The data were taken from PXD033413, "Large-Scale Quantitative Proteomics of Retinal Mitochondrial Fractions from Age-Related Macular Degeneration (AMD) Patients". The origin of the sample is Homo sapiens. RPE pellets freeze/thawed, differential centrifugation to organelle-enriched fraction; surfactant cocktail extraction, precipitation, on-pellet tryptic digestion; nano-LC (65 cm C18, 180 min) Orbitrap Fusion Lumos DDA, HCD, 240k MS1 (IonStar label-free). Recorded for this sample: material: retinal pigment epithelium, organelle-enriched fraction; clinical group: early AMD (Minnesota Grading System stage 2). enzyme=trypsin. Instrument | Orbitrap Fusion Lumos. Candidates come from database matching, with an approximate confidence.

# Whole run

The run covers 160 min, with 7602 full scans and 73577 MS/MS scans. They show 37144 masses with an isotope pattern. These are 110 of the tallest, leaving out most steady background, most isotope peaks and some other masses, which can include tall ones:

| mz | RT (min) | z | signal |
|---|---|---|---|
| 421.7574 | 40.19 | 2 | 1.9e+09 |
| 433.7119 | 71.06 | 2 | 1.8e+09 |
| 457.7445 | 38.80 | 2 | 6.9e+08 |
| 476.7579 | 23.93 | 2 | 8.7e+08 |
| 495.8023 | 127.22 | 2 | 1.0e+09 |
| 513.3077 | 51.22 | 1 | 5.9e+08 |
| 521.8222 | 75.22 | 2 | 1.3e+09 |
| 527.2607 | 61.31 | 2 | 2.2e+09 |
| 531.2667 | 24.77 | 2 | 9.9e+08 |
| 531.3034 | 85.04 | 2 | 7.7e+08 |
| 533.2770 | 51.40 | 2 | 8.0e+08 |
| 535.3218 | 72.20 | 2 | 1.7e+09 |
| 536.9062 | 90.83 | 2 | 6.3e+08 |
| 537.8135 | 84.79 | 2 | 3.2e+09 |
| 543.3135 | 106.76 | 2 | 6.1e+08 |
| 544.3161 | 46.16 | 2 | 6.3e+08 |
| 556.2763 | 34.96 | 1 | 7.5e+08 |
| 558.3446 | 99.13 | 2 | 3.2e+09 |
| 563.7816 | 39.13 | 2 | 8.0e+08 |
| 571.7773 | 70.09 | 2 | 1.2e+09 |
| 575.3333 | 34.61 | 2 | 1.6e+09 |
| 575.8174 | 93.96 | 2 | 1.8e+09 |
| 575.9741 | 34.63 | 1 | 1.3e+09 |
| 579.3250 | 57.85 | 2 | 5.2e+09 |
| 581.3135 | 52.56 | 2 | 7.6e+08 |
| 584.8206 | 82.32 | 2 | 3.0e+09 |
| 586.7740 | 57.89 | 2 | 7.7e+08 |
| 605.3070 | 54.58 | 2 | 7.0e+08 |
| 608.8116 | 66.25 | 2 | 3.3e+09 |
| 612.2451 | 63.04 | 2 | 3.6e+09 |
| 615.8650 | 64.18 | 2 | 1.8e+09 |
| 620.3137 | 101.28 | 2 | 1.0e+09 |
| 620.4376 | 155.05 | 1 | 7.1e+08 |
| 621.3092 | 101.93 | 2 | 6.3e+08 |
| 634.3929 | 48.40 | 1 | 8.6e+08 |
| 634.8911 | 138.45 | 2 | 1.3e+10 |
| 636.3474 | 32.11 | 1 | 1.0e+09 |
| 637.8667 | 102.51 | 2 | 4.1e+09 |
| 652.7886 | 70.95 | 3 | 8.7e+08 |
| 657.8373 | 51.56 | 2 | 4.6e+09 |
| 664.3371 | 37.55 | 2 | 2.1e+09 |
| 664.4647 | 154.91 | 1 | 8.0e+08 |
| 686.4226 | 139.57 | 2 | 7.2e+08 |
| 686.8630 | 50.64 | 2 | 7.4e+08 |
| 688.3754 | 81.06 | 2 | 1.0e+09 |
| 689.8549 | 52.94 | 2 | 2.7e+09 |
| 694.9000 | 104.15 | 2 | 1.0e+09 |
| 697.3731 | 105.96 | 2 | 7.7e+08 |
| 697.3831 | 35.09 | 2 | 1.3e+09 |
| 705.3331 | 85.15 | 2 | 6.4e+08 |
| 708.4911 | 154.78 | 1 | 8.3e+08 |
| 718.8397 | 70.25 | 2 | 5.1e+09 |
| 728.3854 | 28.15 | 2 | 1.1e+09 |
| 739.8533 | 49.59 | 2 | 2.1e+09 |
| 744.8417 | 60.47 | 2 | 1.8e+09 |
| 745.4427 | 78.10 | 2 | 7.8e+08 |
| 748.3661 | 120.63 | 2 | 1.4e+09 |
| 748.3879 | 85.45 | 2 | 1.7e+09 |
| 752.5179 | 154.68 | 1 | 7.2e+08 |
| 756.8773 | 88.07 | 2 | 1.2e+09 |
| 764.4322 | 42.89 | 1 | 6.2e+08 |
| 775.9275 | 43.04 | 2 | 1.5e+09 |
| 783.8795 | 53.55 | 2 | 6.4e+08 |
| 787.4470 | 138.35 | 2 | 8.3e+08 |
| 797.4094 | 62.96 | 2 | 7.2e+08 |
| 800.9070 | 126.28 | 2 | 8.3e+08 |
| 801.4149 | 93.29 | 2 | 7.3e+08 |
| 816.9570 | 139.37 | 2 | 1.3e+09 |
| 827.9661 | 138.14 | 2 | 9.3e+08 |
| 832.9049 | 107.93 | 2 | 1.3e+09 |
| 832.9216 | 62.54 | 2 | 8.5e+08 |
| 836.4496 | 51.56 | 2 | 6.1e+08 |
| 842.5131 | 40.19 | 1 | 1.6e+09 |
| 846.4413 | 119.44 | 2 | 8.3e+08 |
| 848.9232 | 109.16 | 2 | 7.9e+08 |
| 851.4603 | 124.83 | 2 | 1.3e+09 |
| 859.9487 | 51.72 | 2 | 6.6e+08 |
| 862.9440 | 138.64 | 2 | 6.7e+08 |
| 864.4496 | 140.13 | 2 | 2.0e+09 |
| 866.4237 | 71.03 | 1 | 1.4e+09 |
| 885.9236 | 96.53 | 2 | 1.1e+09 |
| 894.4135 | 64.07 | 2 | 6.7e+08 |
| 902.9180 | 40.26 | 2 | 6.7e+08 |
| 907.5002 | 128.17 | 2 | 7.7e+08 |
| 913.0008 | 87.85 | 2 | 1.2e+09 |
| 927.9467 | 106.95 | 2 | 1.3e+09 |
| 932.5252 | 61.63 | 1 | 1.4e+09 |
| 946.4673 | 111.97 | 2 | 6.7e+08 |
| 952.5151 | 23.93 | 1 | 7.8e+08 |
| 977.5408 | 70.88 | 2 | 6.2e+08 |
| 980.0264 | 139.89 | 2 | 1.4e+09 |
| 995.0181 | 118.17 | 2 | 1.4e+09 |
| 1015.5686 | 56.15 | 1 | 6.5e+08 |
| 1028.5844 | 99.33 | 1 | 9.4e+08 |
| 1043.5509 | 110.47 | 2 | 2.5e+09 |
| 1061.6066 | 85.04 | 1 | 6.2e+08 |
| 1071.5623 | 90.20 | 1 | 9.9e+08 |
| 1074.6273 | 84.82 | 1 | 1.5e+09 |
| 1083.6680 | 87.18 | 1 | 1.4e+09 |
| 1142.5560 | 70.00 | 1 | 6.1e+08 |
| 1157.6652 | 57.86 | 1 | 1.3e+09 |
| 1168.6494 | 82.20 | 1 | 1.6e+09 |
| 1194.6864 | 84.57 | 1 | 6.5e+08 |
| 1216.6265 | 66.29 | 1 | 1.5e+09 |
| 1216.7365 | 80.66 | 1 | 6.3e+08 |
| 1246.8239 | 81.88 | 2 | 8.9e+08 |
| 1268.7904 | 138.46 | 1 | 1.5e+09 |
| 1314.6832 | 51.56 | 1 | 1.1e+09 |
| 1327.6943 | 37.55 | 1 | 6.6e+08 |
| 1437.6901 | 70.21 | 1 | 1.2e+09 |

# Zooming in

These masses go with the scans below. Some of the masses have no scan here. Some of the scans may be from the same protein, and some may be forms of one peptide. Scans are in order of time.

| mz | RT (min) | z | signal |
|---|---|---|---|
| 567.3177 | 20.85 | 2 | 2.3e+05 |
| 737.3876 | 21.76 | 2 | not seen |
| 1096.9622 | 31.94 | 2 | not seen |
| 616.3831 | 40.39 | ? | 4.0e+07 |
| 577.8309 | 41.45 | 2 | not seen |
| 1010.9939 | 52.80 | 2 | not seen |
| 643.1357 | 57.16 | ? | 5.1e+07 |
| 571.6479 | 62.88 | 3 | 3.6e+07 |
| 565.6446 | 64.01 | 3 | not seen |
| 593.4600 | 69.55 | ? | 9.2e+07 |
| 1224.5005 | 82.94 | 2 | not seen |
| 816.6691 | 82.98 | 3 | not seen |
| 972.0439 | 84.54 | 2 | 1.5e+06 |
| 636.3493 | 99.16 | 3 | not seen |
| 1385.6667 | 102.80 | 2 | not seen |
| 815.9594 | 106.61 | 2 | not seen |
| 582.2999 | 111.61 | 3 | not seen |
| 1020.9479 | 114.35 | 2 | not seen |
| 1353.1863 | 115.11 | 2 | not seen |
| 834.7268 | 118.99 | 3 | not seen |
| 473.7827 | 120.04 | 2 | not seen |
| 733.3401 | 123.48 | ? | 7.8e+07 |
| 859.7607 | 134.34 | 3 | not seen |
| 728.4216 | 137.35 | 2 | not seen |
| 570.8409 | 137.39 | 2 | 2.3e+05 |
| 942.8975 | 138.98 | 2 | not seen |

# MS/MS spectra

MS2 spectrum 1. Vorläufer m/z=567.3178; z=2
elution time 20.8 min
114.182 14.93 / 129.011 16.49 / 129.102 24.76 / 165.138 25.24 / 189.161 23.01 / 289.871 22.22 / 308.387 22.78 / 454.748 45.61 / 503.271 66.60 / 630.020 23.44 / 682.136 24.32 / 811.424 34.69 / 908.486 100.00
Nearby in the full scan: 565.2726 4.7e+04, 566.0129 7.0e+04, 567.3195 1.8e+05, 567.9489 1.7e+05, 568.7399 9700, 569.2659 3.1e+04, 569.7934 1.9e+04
Peak labels:
  129.102 y1-H2O
  454.748 y9²⁺
  503.271 y10²⁺
  811.424 y8
  908.486 y9
Proposed peptides:
* KPPPSPQPTGK (90%)

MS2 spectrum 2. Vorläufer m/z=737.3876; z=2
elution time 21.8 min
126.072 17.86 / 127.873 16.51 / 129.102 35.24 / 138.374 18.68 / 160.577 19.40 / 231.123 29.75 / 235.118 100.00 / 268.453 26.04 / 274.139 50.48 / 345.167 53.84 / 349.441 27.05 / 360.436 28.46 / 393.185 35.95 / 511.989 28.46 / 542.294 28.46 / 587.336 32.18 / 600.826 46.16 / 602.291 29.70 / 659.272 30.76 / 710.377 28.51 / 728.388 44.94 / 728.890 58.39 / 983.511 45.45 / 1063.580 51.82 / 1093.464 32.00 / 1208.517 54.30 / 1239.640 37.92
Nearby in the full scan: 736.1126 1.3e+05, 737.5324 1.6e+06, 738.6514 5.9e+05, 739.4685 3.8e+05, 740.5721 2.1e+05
Peak labels:
  235.118 b2
  274.139 y3
  345.167 b3-H2O
  393.185 y4-H2O
  600.826 b11²⁺
  728.388 parent-H2O²⁺
  728.890 parent-NH3²⁺
  983.511 y10
  1063.580 b10
  1239.640 y12
Proposed peptides:
* HPQKPAPHAVHPTG (65%)

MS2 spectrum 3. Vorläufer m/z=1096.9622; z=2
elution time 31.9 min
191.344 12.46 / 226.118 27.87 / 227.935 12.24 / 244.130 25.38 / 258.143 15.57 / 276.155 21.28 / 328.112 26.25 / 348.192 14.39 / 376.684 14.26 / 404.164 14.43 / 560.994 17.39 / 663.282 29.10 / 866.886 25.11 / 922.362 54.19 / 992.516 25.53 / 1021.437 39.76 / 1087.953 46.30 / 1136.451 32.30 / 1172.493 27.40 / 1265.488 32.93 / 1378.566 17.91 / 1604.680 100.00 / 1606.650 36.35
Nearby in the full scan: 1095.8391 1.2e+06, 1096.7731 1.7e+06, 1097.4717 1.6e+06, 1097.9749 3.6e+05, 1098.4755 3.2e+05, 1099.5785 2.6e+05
Peak labels:
  244.130 int(DK)
  258.143 y2-H2O
  276.155 y2
  328.112 b3-H2O
  663.282 y5
  866.886 y15²⁺
  922.362 y8
  1021.437 y9
  1087.953 parent-H2O²⁺
  1136.451 y10
  1172.493 b10
  1265.488 y11
  1378.566 y12
  1604.680 y14
Proposed peptides:
* ESEDKPEIEDVGSDEEEEK (99%)

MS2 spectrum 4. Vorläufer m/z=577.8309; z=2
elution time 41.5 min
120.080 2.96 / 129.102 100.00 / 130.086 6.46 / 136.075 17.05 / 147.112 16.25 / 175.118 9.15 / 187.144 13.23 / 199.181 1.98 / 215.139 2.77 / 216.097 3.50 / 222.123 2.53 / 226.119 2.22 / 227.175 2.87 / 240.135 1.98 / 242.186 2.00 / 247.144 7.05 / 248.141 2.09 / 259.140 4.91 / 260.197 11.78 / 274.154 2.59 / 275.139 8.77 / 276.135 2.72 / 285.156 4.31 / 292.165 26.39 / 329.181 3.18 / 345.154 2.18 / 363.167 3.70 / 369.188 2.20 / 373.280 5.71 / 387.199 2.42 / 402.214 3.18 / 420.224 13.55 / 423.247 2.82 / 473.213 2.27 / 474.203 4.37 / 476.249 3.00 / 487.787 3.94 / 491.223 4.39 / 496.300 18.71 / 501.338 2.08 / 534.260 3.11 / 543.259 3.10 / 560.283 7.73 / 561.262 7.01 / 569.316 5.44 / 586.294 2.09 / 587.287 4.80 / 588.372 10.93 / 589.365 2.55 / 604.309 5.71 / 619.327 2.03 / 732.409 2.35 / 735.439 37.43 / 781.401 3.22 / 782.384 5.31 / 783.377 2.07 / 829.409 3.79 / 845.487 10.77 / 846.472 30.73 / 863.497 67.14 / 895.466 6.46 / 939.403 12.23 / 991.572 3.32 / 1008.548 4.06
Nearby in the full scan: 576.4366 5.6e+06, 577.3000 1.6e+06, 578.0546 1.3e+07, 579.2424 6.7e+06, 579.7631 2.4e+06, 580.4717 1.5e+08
Peak labels:
  120.080 immonium F
  129.102 y1-H2O
  130.086 y1-NH3
  136.075 immonium Y
  147.112 y1
  199.181 int(IL-CO)
  216.097 int(SQ)
  227.175 int(IL)
  242.186 y2-H2O
  248.141 int(QF-CO)
  260.197 y2
  274.154 b2-H2O
  275.139 b2-NH3
  276.135 int(QF)
  292.165 b2
  329.181 int(SQI)
  345.154 int(QFS-H2O)
  363.167 int(QFS)
  373.280 y3
  402.214 b3-H2O
  420.224 b3
  423.247 y7-H2O²⁺
  476.249 int(FSQI)
  487.787 y8-NH3²⁺
  491.223 int(QFSQ)
  496.300 y8²⁺
  501.338 y4
  569.316 parent-NH3²⁺
  588.372 y5
  735.439 y6
  782.384 b6
  845.487 y7-H2O
  846.472 y7-NH3
  863.497 y7
  895.466 b7
  1008.548 b8
Proposed peptides:
* YKQFSQILK (99%)

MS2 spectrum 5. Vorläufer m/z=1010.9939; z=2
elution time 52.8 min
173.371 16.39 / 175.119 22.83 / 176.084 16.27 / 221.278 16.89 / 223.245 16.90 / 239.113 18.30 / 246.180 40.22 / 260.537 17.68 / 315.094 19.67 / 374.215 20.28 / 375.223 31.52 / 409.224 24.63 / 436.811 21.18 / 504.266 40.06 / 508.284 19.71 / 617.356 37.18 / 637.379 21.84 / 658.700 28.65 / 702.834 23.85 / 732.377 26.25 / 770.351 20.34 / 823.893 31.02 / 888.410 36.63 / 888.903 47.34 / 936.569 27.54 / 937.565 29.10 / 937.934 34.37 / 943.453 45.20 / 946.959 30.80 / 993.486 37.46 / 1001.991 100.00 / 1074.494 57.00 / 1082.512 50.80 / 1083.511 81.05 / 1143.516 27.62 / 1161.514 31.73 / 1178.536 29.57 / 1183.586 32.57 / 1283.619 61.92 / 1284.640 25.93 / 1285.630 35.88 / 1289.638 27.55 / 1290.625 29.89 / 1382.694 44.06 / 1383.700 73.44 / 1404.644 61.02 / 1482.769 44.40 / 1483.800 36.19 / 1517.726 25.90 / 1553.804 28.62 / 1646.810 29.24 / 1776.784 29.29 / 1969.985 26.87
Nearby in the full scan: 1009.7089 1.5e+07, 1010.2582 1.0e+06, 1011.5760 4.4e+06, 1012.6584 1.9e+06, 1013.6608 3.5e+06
Peak labels:
  246.180 y2
  375.223 y3
  504.266 y4
  617.356 y5
  702.834 b12²⁺
  732.377 y6
  823.893 b14²⁺
  888.410 b15²⁺
  937.934 b16²⁺
  943.453 b8
  1001.991 parent-H2O²⁺
  1074.494 b9
  1143.516 b10-H2O
  1161.514 b10
  1289.638 b11
  1404.644 b12
  1517.726 b13
Proposed peptides:
* ETEGLRQEMSKDLEEVK (99%)

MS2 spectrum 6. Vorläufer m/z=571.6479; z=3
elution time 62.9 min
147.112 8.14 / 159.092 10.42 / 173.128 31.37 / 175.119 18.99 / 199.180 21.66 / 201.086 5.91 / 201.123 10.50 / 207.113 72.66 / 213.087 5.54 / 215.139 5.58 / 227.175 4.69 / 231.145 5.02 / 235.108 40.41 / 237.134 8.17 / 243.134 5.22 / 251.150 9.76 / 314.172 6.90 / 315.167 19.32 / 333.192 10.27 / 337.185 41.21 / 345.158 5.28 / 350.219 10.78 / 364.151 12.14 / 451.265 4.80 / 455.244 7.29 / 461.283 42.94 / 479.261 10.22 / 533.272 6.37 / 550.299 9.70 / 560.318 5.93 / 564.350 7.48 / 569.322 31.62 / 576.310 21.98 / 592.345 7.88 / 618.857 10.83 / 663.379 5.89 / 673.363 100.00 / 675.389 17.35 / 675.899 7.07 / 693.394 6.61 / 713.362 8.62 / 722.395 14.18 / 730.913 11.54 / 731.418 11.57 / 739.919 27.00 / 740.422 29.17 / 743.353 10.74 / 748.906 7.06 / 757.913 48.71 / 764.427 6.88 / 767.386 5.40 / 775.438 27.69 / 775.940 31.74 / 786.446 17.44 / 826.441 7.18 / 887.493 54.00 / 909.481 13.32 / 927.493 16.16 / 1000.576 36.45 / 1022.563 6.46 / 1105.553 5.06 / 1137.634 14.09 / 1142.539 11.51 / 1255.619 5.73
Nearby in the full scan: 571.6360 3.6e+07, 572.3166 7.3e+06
Peak labels:
  175.119 y1
  201.086 int(AE)
  207.113 a2
  213.087 int(PD)
  215.139 int(LT)
  231.145 y4²⁺
  235.108 b2
  237.134 int(VH)
  243.134 int(EI)
  251.150 int(HL)
  314.172 int(AEI)
  337.185 y6²⁺
  350.219 int(IVH)
  364.151 b3
  451.265 int(VHLT)
  455.244 b8-H2O²⁺
  461.283 y4
  479.261 int(EIVH)
  560.318 b10-H2O²⁺
  569.322 b10²⁺
  618.857 y11²⁺
  673.363 y6
  713.362 b6
  730.913 y13-H2O²⁺
  731.418 y13-H2O²⁺ isotope
  739.919 y13²⁺
  740.422 y13²⁺ isotope
  775.438 y14²⁺
  775.940 y14²⁺ isotope
  786.446 y7
  826.441 b7
  887.493 y8
  909.481 b8-H2O
  927.493 b8
  1000.576 y9
  1022.563 b9-H2O
  1137.634 b10
Proposed peptides:
* YAEIVHLTLPDGTKR (99%)

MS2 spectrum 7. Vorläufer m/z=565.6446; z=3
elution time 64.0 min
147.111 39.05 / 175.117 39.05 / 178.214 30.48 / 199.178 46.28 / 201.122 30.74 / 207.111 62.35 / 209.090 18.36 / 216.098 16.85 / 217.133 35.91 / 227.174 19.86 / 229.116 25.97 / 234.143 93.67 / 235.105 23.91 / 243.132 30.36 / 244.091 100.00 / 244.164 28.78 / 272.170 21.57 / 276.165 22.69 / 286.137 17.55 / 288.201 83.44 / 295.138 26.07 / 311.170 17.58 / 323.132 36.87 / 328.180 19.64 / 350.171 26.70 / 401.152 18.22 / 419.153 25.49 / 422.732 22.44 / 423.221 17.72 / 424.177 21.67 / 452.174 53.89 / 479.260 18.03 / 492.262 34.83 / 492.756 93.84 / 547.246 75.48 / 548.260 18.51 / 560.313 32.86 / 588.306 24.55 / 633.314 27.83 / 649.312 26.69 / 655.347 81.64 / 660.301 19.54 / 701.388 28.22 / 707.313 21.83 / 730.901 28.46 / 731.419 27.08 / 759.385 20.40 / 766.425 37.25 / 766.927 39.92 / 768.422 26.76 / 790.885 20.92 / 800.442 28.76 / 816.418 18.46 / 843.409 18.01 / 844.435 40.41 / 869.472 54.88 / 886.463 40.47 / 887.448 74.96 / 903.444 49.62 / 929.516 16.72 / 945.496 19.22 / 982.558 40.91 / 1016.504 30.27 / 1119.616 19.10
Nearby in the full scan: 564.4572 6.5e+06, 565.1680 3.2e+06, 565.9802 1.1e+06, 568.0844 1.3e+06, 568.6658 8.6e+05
Against scan 6, the neutral mass is about 18.01 Da lighter. Shared peaks include scan 6's b2 and y1. Shifted by that mass, divided by the ion's charge: scan 6's y6 to 655.347, y6²⁺ to 328.180, y7 to 768.422, y8 to 869.472, y9 to 982.558.
Peak labels:
  175.117 y1
  207.111 a2
  235.105 b2
  328.180 y6²⁺
  479.260 int(EIVH)
  560.313 y10²⁺
  655.347 y6
  730.901 y13²⁺
  766.425 y14²⁺
  766.927 y14²⁺ isotope
  768.422 y7
  869.472 y8
  982.558 y9
  1119.616 y10
Proposed peptides:
* YAEIVHLTLPD[Dehydrated]GTKR (60%)
* YAEIVHLTLPDGT[Dehydrated]KR (25%)

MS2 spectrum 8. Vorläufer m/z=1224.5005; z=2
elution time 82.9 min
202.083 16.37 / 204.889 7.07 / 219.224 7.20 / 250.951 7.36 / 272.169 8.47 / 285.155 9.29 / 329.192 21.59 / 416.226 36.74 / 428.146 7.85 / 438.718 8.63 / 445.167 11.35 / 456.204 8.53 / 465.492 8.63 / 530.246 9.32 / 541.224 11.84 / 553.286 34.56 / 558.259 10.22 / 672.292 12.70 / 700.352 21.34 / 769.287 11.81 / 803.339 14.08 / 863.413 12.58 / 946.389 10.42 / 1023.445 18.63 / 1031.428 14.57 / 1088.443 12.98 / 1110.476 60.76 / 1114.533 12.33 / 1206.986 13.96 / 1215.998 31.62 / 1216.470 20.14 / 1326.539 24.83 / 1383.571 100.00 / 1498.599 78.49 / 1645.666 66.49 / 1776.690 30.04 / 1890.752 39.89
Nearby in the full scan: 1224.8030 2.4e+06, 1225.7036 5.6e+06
Peak labels:
  202.083 b2
  272.169 y2
  285.155 int(GLN)
  329.192 y3
  416.226 y4
  445.167 b5
  541.224 b6-NH3
  553.286 y5
  672.292 b7
  700.352 y6
  803.339 b8
  863.413 y7
  1023.445 y8
  1088.443 y19²⁺
  1110.476 y9
  1215.998 parent-NH3²⁺
  1326.539 y11
  1383.571 y12
  1498.599 y13
  1645.666 y14
  1890.752 y16
Proposed peptides:
* NSADGLNMFDGTDSC[Carbamidomethyl]YFHSGPR (99%)

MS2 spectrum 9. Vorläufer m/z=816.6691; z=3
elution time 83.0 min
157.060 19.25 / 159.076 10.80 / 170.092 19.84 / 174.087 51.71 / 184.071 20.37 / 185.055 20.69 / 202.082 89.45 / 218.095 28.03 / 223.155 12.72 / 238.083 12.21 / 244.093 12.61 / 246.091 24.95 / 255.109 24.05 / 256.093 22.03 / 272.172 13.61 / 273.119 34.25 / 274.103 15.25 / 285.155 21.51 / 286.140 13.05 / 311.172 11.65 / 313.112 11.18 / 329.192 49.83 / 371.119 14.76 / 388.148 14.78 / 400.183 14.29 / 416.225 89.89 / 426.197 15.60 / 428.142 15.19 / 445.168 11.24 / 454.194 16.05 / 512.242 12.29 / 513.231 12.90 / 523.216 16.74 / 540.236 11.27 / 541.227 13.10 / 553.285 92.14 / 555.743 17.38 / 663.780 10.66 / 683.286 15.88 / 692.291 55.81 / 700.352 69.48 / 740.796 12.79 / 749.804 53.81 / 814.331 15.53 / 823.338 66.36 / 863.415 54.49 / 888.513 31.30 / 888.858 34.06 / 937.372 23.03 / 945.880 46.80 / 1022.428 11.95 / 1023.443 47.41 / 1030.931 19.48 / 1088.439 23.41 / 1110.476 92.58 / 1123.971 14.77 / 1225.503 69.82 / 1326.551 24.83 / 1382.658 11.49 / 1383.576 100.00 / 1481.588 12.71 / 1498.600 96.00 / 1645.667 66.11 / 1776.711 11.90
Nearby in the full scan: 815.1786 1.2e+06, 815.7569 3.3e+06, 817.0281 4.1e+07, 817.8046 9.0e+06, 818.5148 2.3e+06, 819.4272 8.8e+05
The same neutral mass as scan 8, at another charge and at about the same time. The peaks in common include scan 8's y7, y8, y9, y11, y12, y13, y14 and y19²⁺.
Peak labels:
  159.076 int(SA)
  174.087 a2
  184.071 b2-H2O
  185.055 b2-NH3
  202.082 b2
  218.095 int(NM-CO)
  244.093 int(ADG)
  246.091 int(NM)
  255.109 b3-H2O
  256.093 b3-NH3
  272.172 y2
  273.119 b3
  274.103 int(SAD)
  285.155 int(GLN)
  286.140 int(DGL)
  329.192 y3
  371.119 b4-NH3
  388.148 b4
  400.183 int(DGLN)
  416.225 y4
  428.142 b5-NH3
  445.168 b5
  540.236 b6-H2O
  541.227 b6-NH3
  553.285 y5
  555.743 y9²⁺
  663.780 y11²⁺
  683.286 y12-H2O²⁺
  692.291 y12²⁺
  700.352 y6
  740.796 y13-H2O²⁺
  749.804 y13²⁺
  814.331 y14-H2O²⁺
  823.338 y14²⁺
  863.415 y7
  888.858 y15²⁺
  937.372 y16-NH3²⁺
  945.880 y16²⁺
  1022.428 y18-NH3²⁺
  1023.443 y8
  1030.931 y18²⁺
  1088.439 y19²⁺
  1110.476 y9
  1123.971 y20²⁺
  1225.503 y10
  1326.551 y11
  1383.576 y12
  1498.600 y13
  1645.667 y14
  1776.711 y15
Proposed peptides:
* NSADGLNMFDGTDSC[Carbamidomethyl]YFHSGPR (99%)

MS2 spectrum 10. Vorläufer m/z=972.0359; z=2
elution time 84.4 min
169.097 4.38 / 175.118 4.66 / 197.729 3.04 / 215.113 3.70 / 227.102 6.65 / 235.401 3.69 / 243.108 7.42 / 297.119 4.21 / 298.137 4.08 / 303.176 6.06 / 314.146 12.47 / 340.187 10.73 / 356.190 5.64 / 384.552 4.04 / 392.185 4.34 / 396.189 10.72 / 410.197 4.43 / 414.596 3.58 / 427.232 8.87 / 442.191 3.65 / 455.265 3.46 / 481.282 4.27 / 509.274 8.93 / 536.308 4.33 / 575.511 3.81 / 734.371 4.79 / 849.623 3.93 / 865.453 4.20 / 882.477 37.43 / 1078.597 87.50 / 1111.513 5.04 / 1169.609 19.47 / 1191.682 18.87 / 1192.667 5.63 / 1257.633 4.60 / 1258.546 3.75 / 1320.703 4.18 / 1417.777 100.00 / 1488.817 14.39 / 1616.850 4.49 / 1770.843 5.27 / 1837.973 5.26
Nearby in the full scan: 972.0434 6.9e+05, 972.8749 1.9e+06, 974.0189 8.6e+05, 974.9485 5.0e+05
Peak labels:
  169.097 int(AP)
  175.118 y1
  227.102 int(PE)
  243.108 int(NGA)
  298.137 int(APE)
  303.176 y3
  314.146 int(NGAA)
  340.187 int(PEL)
  455.265 b5
  509.274 b6-NH3
  536.308 int(PELPV)
  734.371 b8-H2O
  865.453 y10-NH3
  882.477 y10
  1078.597 y12
  1191.682 y13
  1417.777 y15
  1488.817 y16
  1616.850 y18
Proposed peptides:
* IVNGAAPELPVPTGGPAVGAR (90%)

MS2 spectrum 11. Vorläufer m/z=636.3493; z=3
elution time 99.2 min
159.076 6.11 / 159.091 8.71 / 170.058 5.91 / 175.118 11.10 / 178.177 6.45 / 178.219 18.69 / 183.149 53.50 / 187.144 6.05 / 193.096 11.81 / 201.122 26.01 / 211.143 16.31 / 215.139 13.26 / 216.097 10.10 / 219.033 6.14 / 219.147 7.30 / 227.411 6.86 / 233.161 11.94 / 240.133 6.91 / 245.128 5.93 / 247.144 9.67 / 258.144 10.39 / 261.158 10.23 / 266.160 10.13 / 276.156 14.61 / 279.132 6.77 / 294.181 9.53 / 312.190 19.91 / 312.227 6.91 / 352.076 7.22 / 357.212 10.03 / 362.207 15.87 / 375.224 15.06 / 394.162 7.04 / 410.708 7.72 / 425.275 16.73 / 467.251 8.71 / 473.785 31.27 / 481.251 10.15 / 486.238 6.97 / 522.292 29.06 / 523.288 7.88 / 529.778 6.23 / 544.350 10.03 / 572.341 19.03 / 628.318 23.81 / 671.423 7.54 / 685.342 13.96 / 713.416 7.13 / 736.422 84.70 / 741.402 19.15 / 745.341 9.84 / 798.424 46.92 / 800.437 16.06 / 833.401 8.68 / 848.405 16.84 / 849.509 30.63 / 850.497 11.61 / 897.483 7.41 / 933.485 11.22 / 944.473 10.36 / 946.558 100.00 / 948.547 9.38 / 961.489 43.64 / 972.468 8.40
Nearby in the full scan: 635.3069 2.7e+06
Peak labels:
  183.149 int(PI-CO)
  187.144 int(IT-CO)
  211.143 int(PI)
  215.139 int(IT)
  216.097 int(SQ)
  219.147 int(FV-CO)
  247.144 int(FV)
  258.144 y2-H2O
  261.158 int(FI)
  266.160 b2
  276.156 y2
  294.181 int(PIT-H2O)
  312.190 int(PIT)
  357.212 y3-H2O
  362.207 int(TLF)
  375.224 y3
  425.275 int(PITL)
  473.785 y8²⁺
  481.251 b4
  522.292 y4
  529.778 b9²⁺
  572.341 int(PITLF)
  628.318 b5
  736.422 y6
  741.402 b6
  798.424 b7
  849.509 y7
  944.473 b8-NH3
  946.558 y8
  961.489 b8
Proposed peptides:
* KHSQFIGYPITLFVEK (99%)

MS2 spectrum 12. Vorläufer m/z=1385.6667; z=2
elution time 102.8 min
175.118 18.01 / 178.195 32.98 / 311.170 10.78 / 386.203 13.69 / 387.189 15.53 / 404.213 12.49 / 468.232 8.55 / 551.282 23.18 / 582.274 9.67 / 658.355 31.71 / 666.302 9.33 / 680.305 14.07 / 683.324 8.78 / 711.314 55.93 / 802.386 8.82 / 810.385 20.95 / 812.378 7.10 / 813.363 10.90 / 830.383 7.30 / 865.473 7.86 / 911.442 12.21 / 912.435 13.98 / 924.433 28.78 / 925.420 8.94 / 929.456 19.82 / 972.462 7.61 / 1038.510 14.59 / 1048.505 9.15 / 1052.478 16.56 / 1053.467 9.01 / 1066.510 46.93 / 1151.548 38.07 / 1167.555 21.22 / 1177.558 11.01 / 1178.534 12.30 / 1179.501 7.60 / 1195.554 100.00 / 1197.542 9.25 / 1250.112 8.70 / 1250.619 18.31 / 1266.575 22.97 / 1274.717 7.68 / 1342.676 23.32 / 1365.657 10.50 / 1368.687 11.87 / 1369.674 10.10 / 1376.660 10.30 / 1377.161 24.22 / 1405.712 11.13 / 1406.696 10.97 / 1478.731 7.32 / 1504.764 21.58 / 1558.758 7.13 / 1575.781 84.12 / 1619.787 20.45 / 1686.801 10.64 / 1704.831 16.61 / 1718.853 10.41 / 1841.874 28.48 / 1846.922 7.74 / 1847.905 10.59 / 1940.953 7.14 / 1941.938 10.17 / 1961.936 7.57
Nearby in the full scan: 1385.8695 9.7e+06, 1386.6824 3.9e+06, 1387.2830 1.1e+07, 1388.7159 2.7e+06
Peak labels:
  311.170 int(PVN)
  386.203 y3-H2O
  387.189 y3-NH3
  404.213 y3
  468.232 b4
  551.282 y4
  582.274 b5
  658.355 int(PVNTFV)
  666.302 b6-NH3
  683.324 b6
  711.314 y5
  802.386 a7
  810.385 y6
  812.378 b7-H2O
  813.363 b7-NH3
  830.383 b7
  911.442 b8-H2O
  912.435 b8-NH3
  924.433 y7
  929.456 b8
  972.462 b17-NH3²⁺
  1048.505 b9-H2O
  1052.478 y8
  1066.510 b9
  1151.548 y9
  1167.555 a10
  1177.558 b10-H2O
  1178.534 b10-NH3
  1195.554 b10
  1250.112 y21²⁺
  1250.619 y21²⁺ isotope
  1266.575 y10
  1365.657 y11
  1376.660 parent-H2O²⁺
  1377.161 parent-NH3²⁺
  1405.712 b12
  1478.731 y12
  1504.764 b13
  1558.758 y13-NH3
  1575.781 y13
  1619.787 b14
  1686.801 y14-H2O
  1704.831 y14
  1718.853 b15
  1841.874 y15
  1846.922 b16
  1940.953 y16
Proposed peptides:
* C[Pyro-carbamidomethyl]KPVNTFVHEPLVDVQNVC[Carbamidomethyl]FQEK (70%)

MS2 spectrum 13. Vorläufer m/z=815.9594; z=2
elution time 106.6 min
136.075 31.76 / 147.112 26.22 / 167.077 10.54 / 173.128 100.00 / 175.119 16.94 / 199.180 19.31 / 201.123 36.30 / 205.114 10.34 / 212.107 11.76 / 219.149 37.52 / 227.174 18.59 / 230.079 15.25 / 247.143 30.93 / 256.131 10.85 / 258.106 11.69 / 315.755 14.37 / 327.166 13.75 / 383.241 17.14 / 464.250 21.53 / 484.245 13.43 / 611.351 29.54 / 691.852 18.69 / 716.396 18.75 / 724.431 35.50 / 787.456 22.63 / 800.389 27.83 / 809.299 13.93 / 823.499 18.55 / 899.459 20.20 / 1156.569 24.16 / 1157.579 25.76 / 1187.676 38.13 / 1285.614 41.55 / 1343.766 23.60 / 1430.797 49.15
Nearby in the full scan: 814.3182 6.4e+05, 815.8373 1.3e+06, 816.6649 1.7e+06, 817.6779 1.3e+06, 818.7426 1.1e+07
Peak labels:
  147.112 y1
  173.128 a2
  199.180 int(IL-CO)
  201.123 b2
  227.174 int(IL)
  327.166 b4-H2O
  383.241 y3
  611.351 y5
  724.431 y6
  823.499 y7
  1187.676 y11
  1343.766 y13
  1430.797 y14
Proposed peptides:
* TVSGVN[Ammonia-loss]GPLVILDHVK (70%)

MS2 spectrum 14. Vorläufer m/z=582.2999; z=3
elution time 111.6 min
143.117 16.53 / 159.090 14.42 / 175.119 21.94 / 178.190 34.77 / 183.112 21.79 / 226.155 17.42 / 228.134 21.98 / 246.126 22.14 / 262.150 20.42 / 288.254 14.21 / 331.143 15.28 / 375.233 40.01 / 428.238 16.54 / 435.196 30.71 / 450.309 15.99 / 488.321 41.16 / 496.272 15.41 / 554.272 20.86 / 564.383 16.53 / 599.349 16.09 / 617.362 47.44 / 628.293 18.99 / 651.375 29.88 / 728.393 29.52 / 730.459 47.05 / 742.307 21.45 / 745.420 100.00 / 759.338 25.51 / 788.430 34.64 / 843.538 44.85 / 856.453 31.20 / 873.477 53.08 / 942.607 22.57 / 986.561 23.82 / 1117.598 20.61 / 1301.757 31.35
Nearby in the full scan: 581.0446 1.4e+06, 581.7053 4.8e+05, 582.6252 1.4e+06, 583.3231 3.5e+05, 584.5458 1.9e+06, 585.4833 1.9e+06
Peak labels:
  175.119 y1
  228.134 b2
  262.150 y2
  375.233 y3
  428.238 y7-H2O²⁺
  488.321 y4
  599.349 y5-H2O
  617.362 y5
  628.293 b6
  728.393 y6-NH3
  742.307 b7-NH3
  745.420 y6
  759.338 b7
  856.453 y7-NH3
  873.477 y7
  986.561 y8
  1117.598 y9
Proposed peptides:
* LNAAEEMLQQELLSR (99%)

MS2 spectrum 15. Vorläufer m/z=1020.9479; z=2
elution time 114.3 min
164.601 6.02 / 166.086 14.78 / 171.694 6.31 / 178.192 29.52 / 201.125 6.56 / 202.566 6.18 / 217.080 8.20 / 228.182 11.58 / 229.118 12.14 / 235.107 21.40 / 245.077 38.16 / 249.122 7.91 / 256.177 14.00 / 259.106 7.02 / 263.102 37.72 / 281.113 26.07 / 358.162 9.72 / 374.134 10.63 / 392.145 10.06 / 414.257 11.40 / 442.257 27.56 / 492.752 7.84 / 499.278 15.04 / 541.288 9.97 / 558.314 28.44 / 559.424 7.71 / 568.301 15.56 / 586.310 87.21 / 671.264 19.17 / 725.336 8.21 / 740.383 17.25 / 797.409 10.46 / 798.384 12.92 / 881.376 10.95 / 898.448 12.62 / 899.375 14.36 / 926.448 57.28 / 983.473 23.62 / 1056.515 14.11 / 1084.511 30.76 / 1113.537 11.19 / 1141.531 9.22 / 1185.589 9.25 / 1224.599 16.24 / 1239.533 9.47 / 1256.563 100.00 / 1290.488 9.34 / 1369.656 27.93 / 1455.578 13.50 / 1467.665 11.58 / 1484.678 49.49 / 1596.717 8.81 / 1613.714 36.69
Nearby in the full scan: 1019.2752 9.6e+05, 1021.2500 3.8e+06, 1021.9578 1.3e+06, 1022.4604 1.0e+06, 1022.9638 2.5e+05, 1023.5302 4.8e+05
Peak labels:
  166.086 y1
  201.125 int(DL-CO)
  217.080 int(DE-CO)
  228.182 a2
  229.118 int(DL)
  245.077 int(DE)
  256.177 b2
  263.102 y2-H2O
  281.113 y2
  358.162 int(LDE)
  374.134 int(DEF-H2O)
  392.145 int(DEF)
  414.257 a3
  442.257 b3
  499.278 b4
  558.314 a5
  568.301 b5-H2O
  586.310 b5
  740.383 b7
  797.409 b8
  898.448 a9
  926.448 b9
  983.473 b10
  1056.515 a11
  1084.511 b11
  1113.537 a12
  1141.531 b12
  1239.533 b13-NH3
  1256.563 b13
  1369.656 b14
  1455.578 y14
  1467.665 b15-NH3
  1484.678 b15
  1613.714 b16
Proposed peptides:
* RVWGSPGGEGTGDLDEFDF (99%)

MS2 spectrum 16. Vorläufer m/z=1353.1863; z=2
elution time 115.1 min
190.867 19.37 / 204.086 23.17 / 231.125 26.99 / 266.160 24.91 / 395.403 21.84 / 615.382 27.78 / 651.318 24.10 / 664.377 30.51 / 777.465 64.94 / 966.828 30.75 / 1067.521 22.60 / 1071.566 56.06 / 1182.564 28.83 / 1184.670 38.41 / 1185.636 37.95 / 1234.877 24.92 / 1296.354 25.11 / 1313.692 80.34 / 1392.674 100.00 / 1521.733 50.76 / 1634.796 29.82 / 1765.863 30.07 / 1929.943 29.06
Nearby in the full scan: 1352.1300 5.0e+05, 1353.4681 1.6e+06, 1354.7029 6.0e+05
Peak labels:
  266.160 b2
  615.382 y5
  664.377 b6
  777.465 b7
  1067.521 y8
  1071.566 b9
  1182.564 y9
  1184.670 b10
  1313.692 b11
  1392.674 y11
  1521.733 y12
  1634.796 y13
  1765.863 y14
Proposed peptides:
* KHGLEVIYMIEPIDEYC[Carbamidomethyl]VQQLK (90%)

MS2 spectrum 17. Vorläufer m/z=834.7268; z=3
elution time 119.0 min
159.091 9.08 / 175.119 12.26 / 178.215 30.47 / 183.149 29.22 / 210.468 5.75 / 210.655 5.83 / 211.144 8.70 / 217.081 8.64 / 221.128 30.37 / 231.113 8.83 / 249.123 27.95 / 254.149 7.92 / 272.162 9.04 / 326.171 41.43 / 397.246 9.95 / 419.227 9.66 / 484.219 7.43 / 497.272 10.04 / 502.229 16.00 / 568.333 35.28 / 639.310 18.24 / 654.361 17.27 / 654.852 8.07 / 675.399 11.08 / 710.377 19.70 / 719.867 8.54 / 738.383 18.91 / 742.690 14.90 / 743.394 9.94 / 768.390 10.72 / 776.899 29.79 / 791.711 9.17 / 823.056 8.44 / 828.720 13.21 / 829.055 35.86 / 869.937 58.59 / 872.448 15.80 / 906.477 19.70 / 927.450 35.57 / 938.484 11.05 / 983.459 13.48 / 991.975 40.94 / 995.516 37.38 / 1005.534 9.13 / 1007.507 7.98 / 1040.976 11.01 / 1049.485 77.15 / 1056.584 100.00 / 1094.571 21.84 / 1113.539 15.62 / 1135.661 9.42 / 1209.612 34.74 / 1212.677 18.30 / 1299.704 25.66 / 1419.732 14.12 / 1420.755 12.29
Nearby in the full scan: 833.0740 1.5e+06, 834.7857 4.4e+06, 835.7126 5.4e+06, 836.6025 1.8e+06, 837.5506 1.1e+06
Peak labels:
  159.091 immonium W
  175.119 y1
  249.123 a2
  502.229 b4-H2O
  568.333 y9²⁺
  654.361 y11²⁺
  742.690 y18³⁺
  768.390 y13-NH3²⁺
  776.899 y13²⁺
  791.711 y19³⁺
  828.720 parent-H2O³⁺
  829.055 parent-NH3³⁺
  869.937 y14²⁺
  906.477 y7-NH3
  927.450 y15²⁺
  983.459 y16-NH3²⁺
  991.975 y16²⁺
  1040.976 y17-NH3²⁺
  1049.485 y17²⁺
  1113.539 y18²⁺
  1135.661 y9
  1420.755 y12-H2O
Proposed peptides:
* EFKDEDWNMGDIVYTLTNRR (99%)
Likely also present: TFPLDVGSIVGYSGQK, 2+, precursor 834.43. Ions: y4 419.227, y6 639.310, y7 738.383, y10 995.516, y12 1209.612

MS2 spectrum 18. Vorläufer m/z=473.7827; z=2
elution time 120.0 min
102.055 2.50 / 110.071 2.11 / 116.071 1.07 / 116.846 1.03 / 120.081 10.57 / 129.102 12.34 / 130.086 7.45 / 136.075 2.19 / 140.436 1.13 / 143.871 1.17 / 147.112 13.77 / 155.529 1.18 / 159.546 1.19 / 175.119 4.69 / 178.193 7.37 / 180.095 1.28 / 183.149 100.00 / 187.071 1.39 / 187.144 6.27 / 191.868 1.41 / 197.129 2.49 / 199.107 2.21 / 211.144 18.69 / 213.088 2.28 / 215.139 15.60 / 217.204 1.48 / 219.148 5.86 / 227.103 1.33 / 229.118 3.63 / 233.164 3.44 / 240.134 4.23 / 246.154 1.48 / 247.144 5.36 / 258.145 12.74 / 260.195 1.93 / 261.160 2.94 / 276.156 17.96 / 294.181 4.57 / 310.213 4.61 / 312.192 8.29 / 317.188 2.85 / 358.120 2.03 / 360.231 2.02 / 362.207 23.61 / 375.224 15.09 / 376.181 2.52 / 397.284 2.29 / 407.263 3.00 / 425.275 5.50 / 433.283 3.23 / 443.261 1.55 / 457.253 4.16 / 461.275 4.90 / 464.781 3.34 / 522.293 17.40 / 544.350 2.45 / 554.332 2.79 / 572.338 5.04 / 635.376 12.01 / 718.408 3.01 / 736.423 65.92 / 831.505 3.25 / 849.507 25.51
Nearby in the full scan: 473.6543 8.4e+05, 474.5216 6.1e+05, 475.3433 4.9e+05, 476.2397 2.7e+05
Relative to scan 11, the neutral mass is about 960.48 Da lighter. Recurring here: that scan's y2, y3, y4, y6 and y7.
Peak labels:
  102.055 immonium E
  120.081 immonium F
  129.102 y1-H2O
  130.086 y1-NH3
  147.112 y1
  183.149 a2
  187.144 int(IT-CO)
  197.129 int(IT-H2O)
  211.144 b2
  215.139 int(IT)
  219.148 int(FV-CO)
  229.118 int(VE)
  233.164 int(LF-CO)
  247.144 int(FV)
  258.145 y2-H2O
  261.160 int(LF)
  276.156 y2
  294.181 b3-H2O
  312.192 b3
  360.231 int(LFV)
  362.207 int(TLF)
  375.224 y3
  407.263 b4-H2O
  425.275 b4
  461.275 int(TLFV)
  464.781 parent-H2O²⁺
  522.293 y4
  554.332 b5-H2O
  635.376 y5
  718.408 y6-H2O
  736.423 y6
  849.507 y7
Proposed peptides:
* PITLFVEK (99%)

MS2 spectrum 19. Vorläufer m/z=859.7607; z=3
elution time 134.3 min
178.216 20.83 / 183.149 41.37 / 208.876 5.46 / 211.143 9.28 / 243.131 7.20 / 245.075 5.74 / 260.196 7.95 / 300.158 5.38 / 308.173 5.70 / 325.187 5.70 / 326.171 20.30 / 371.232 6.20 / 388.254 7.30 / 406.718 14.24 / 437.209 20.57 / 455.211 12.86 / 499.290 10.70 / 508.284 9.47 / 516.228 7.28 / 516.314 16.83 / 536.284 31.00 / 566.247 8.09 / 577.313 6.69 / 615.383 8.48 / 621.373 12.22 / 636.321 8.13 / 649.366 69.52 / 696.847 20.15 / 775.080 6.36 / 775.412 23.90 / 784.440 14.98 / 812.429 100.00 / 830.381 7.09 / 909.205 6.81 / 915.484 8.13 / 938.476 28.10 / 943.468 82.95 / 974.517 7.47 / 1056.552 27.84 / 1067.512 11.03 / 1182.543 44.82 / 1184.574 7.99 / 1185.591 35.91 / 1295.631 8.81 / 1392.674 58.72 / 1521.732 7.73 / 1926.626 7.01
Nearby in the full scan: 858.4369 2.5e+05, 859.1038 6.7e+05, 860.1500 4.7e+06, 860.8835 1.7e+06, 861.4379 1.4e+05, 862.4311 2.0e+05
Compared with scan 16, the neutral mass is about 128.10 Da lighter. Shared peaks include that scan's y5, y8, y9, y11 and y12. Shifted by that mass: that scan's b6 to 536.284 (b5 here), b7 to 649.366 (b6 here), b9 to 943.468 (b8 here), b10 to 1056.552 (b9 here), b11 to 1185.591 (b10 here).
Peak labels:
  183.149 int(PI-CO)
  211.143 int(PI)
  243.131 int(LE)
  245.075 int(DE)
  260.196 y2
  308.173 b3
  325.187 b6²⁺
  326.171 int(PID)
  371.232 y3-NH3
  388.254 y3
  406.718 b7²⁺
  437.209 b4
  455.211 int(EPID)
  499.290 y4-NH3
  508.284 a5
  516.314 y4
  536.284 b5
  615.383 y5
  621.373 a6
  649.366 b6
  696.847 y11²⁺
  775.412 y6
  784.440 a7
  812.429 b7
  938.476 y7
  943.468 b8
  1056.552 b9
  1067.512 y8
  1182.543 y9
  1185.591 b10
  1295.631 y10
  1392.674 y11
  1521.732 y12
Proposed peptides:
* HGLEVIYMIEPIDEYC[Carbamidomethyl]VQQLK (99%)

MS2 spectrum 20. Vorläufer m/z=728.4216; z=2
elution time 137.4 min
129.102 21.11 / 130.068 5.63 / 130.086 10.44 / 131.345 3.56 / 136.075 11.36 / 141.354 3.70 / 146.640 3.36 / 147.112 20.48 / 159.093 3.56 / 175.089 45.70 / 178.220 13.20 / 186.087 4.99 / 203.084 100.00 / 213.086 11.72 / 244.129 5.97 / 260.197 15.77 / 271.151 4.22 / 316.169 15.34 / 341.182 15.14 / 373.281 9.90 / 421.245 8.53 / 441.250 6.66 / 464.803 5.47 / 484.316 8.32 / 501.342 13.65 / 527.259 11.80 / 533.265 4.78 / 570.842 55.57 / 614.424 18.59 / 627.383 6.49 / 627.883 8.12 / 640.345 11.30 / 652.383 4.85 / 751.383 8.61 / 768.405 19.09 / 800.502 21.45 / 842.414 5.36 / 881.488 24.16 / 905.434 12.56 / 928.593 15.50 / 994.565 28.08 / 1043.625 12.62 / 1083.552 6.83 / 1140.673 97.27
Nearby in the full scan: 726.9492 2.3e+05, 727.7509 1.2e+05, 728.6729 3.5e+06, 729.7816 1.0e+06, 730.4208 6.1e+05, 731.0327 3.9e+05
Peak labels:
  129.102 y1-H2O
  130.086 y1-NH3
  147.112 y1
  159.093 immonium W
  175.089 a2
  203.084 b2
  213.086 int(PD)
  244.129 int(DK)
  260.197 y2
  316.169 b3
  341.182 int(PDK)
  373.281 y3
  464.803 y7²⁺
  484.316 y4-NH3
  501.342 y4
  527.259 int(PDKW)
  570.842 y9²⁺
  614.424 y5
  627.383 y10²⁺
  627.883 y10²⁺ isotope
  640.345 int(PDKWI)
  768.405 int(PDKWIQ)
  800.502 y6
  842.414 b7
  928.593 y7
  1043.625 y8
  1083.552 b9
  1140.673 y9
Proposed peptides:
* MAIPDKWIQLLK (99%)

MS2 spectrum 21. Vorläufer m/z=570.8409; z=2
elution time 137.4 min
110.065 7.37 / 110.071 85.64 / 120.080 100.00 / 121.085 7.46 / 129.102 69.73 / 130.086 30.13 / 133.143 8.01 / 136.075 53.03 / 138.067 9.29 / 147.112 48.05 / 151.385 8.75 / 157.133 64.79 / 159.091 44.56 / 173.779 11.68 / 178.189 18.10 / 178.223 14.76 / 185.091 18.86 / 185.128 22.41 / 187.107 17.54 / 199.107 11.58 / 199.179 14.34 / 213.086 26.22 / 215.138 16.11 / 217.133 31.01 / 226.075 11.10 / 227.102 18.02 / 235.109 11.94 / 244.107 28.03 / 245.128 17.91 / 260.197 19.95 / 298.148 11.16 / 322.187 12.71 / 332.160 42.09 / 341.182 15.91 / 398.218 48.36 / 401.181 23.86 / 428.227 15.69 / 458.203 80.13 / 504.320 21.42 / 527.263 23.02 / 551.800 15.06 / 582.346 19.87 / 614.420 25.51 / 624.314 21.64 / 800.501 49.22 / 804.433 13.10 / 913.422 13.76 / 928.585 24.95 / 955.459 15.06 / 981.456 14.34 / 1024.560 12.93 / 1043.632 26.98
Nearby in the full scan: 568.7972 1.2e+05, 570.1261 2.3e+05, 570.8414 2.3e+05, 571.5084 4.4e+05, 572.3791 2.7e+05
Against scan 20, the neutral mass is about 315.16 Da lighter. Shared peaks include scan 20's y1, y2, y5, y6, y7 and y8. Moved by the same mass: that scan's b7 to 527.263 (b4 here).
Peak labels:
  129.102 y1-H2O
  130.086 y1-NH3
  147.112 y1
  159.091 immonium W
  185.091 a2
  213.086 b2
  260.197 y2
  341.182 b3
  428.227 int(WIQ)
  527.263 b4
  614.420 y5
  800.501 y6
  928.585 y7
  1043.632 y8
Proposed peptides:
* PDKWIQLLK (99%)

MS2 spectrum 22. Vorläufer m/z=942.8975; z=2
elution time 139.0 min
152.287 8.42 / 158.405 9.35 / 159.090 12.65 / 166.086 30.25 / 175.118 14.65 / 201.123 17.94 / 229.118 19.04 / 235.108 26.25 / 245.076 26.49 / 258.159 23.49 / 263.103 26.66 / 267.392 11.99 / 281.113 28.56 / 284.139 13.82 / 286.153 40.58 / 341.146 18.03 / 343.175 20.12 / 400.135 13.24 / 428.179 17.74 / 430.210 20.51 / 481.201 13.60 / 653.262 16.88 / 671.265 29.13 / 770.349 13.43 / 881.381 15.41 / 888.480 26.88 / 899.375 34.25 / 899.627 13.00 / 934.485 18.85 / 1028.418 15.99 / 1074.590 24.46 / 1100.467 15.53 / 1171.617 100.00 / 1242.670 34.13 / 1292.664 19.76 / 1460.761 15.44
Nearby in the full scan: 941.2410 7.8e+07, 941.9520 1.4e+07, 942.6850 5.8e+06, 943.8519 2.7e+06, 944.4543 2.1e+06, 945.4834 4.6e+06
Compared with scan 15, this peptide measures about 156.10 Da lighter. Recurring here: scan 15's y1 and y2. Shifted by that mass: scan 15's b3 to 286.153 (b2 here), b4 to 343.175 (b3 here), b5 to 430.210 (b4 here), b9 to 770.349 (b8 here), b13 to 1100.467 (b12 here).
Peak labels:
  159.090 immonium W
  166.086 y1
  258.159 a2
  263.103 y2-H2O
  281.113 y2
  286.153 b2
  341.146 int(PGGE)
  343.175 b3
  428.179 y3
  430.210 b4
  770.349 b8
  1100.467 b12
Proposed peptides:
* VWGSPGGEGTGDLDEFDF (90%)

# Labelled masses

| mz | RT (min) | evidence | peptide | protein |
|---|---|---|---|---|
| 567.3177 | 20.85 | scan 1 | KPPPSPQPTGK | a variant or close relative of OS9 |
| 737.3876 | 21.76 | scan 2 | HPQKPAPHAVHPTG (uncertain) | SLC66A2, if the peptide is right |
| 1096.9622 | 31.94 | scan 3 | ESEDKPEIEDVGSDEEEEK | HSP90AA1 |
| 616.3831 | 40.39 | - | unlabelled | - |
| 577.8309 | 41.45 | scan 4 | YKQFSQILK | GBE1 |
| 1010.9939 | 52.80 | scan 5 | ETEGLRQEMSKDLEEVK | APOA1 |
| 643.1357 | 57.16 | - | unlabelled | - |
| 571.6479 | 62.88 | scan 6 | YAEIVHLTLPDGTKR | ATP6V1B2 |
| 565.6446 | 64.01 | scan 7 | YAEIVHLTLPD[Dehydrated]GTKR (site uncertain) | ATP6V1B2 |
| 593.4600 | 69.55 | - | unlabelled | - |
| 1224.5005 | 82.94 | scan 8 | NSADGLNMFDGTDSC[Carbamidomethyl]YFHSGPR | GBE1 |
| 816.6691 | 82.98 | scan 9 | NSADGLNMFDGTDSC[Carbamidomethyl]YFHSGPR | GBE1 |
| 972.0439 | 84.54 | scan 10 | IVNGAAPELPVPTGGPAVGAR | ATP6V1B2 |
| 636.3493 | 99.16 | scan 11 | KHSQFIGYPITLFVEK | HSP90AA1 (or a close relative) |
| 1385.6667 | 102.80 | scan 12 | C[Pyro-carbamidomethyl]KPVNTFVHEPLVDVQNVC[Carbamidomethyl]FQEK (uncertain) | RNASE1, if the peptide is right |
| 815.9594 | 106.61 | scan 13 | TVSGVN[Ammonia-loss]GPLVILDHVK (uncertain) | ATP6V1B2, if the peptide is right |
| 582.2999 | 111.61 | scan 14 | LNAAEEMLQQELLSR | PPFIBP2 |
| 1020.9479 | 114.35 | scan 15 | RVWGSPGGEGTGDLDEFDF | OS9 |
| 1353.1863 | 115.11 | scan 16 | KHGLEVIYMIEPIDEYC[Carbamidomethyl]VQQLK | HSP90AA1 |
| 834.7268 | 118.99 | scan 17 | EFKDEDWNMGDIVYTLTNRR | GBE1 |
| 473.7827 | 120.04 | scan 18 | PITLFVEK | HSP90AA1 (or a close relative) |
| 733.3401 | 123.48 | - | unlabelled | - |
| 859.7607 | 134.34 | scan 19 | HGLEVIYMIEPIDEYC[Carbamidomethyl]VQQLK | HSP90AA1 |
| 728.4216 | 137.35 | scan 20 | MAIPDKWIQLLK | GBE1 |
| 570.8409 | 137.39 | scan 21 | PDKWIQLLK | GBE1 |
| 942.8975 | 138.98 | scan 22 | VWGSPGGEGTGDLDEFDF | OS9 |

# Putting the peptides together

- Scans 1, 15 and 22: 3 peptides of Protein OS-9 (OS9, Q13438) or of its close relatives.
- Scans 3, 11, 16, 18 and 19: 5 peptides of Heat shock protein HSP 90-alpha (HSP90AA1, P07900). These scans cover residues 209-224, 251-269 and 513-534 of its 732 residues. 2 of the peptides could also come from a close relative.
- Scans 4, 8, 9, 17, 20 and 21: 5 peptides of 1,4-alpha-glucan-branching enzyme (GBE1, Q04446). These scans cover residues 49-57, 295-316 and 437-468 of its 702 residues.
- Scans 6, 7 and 10: 2 peptides of V-type proton ATPase subunit B, brain isoform (ATP6V1B2, P21281). These scans cover residues 9-29 and 68-82 of its 511 residues. Scan 13 may belong here too.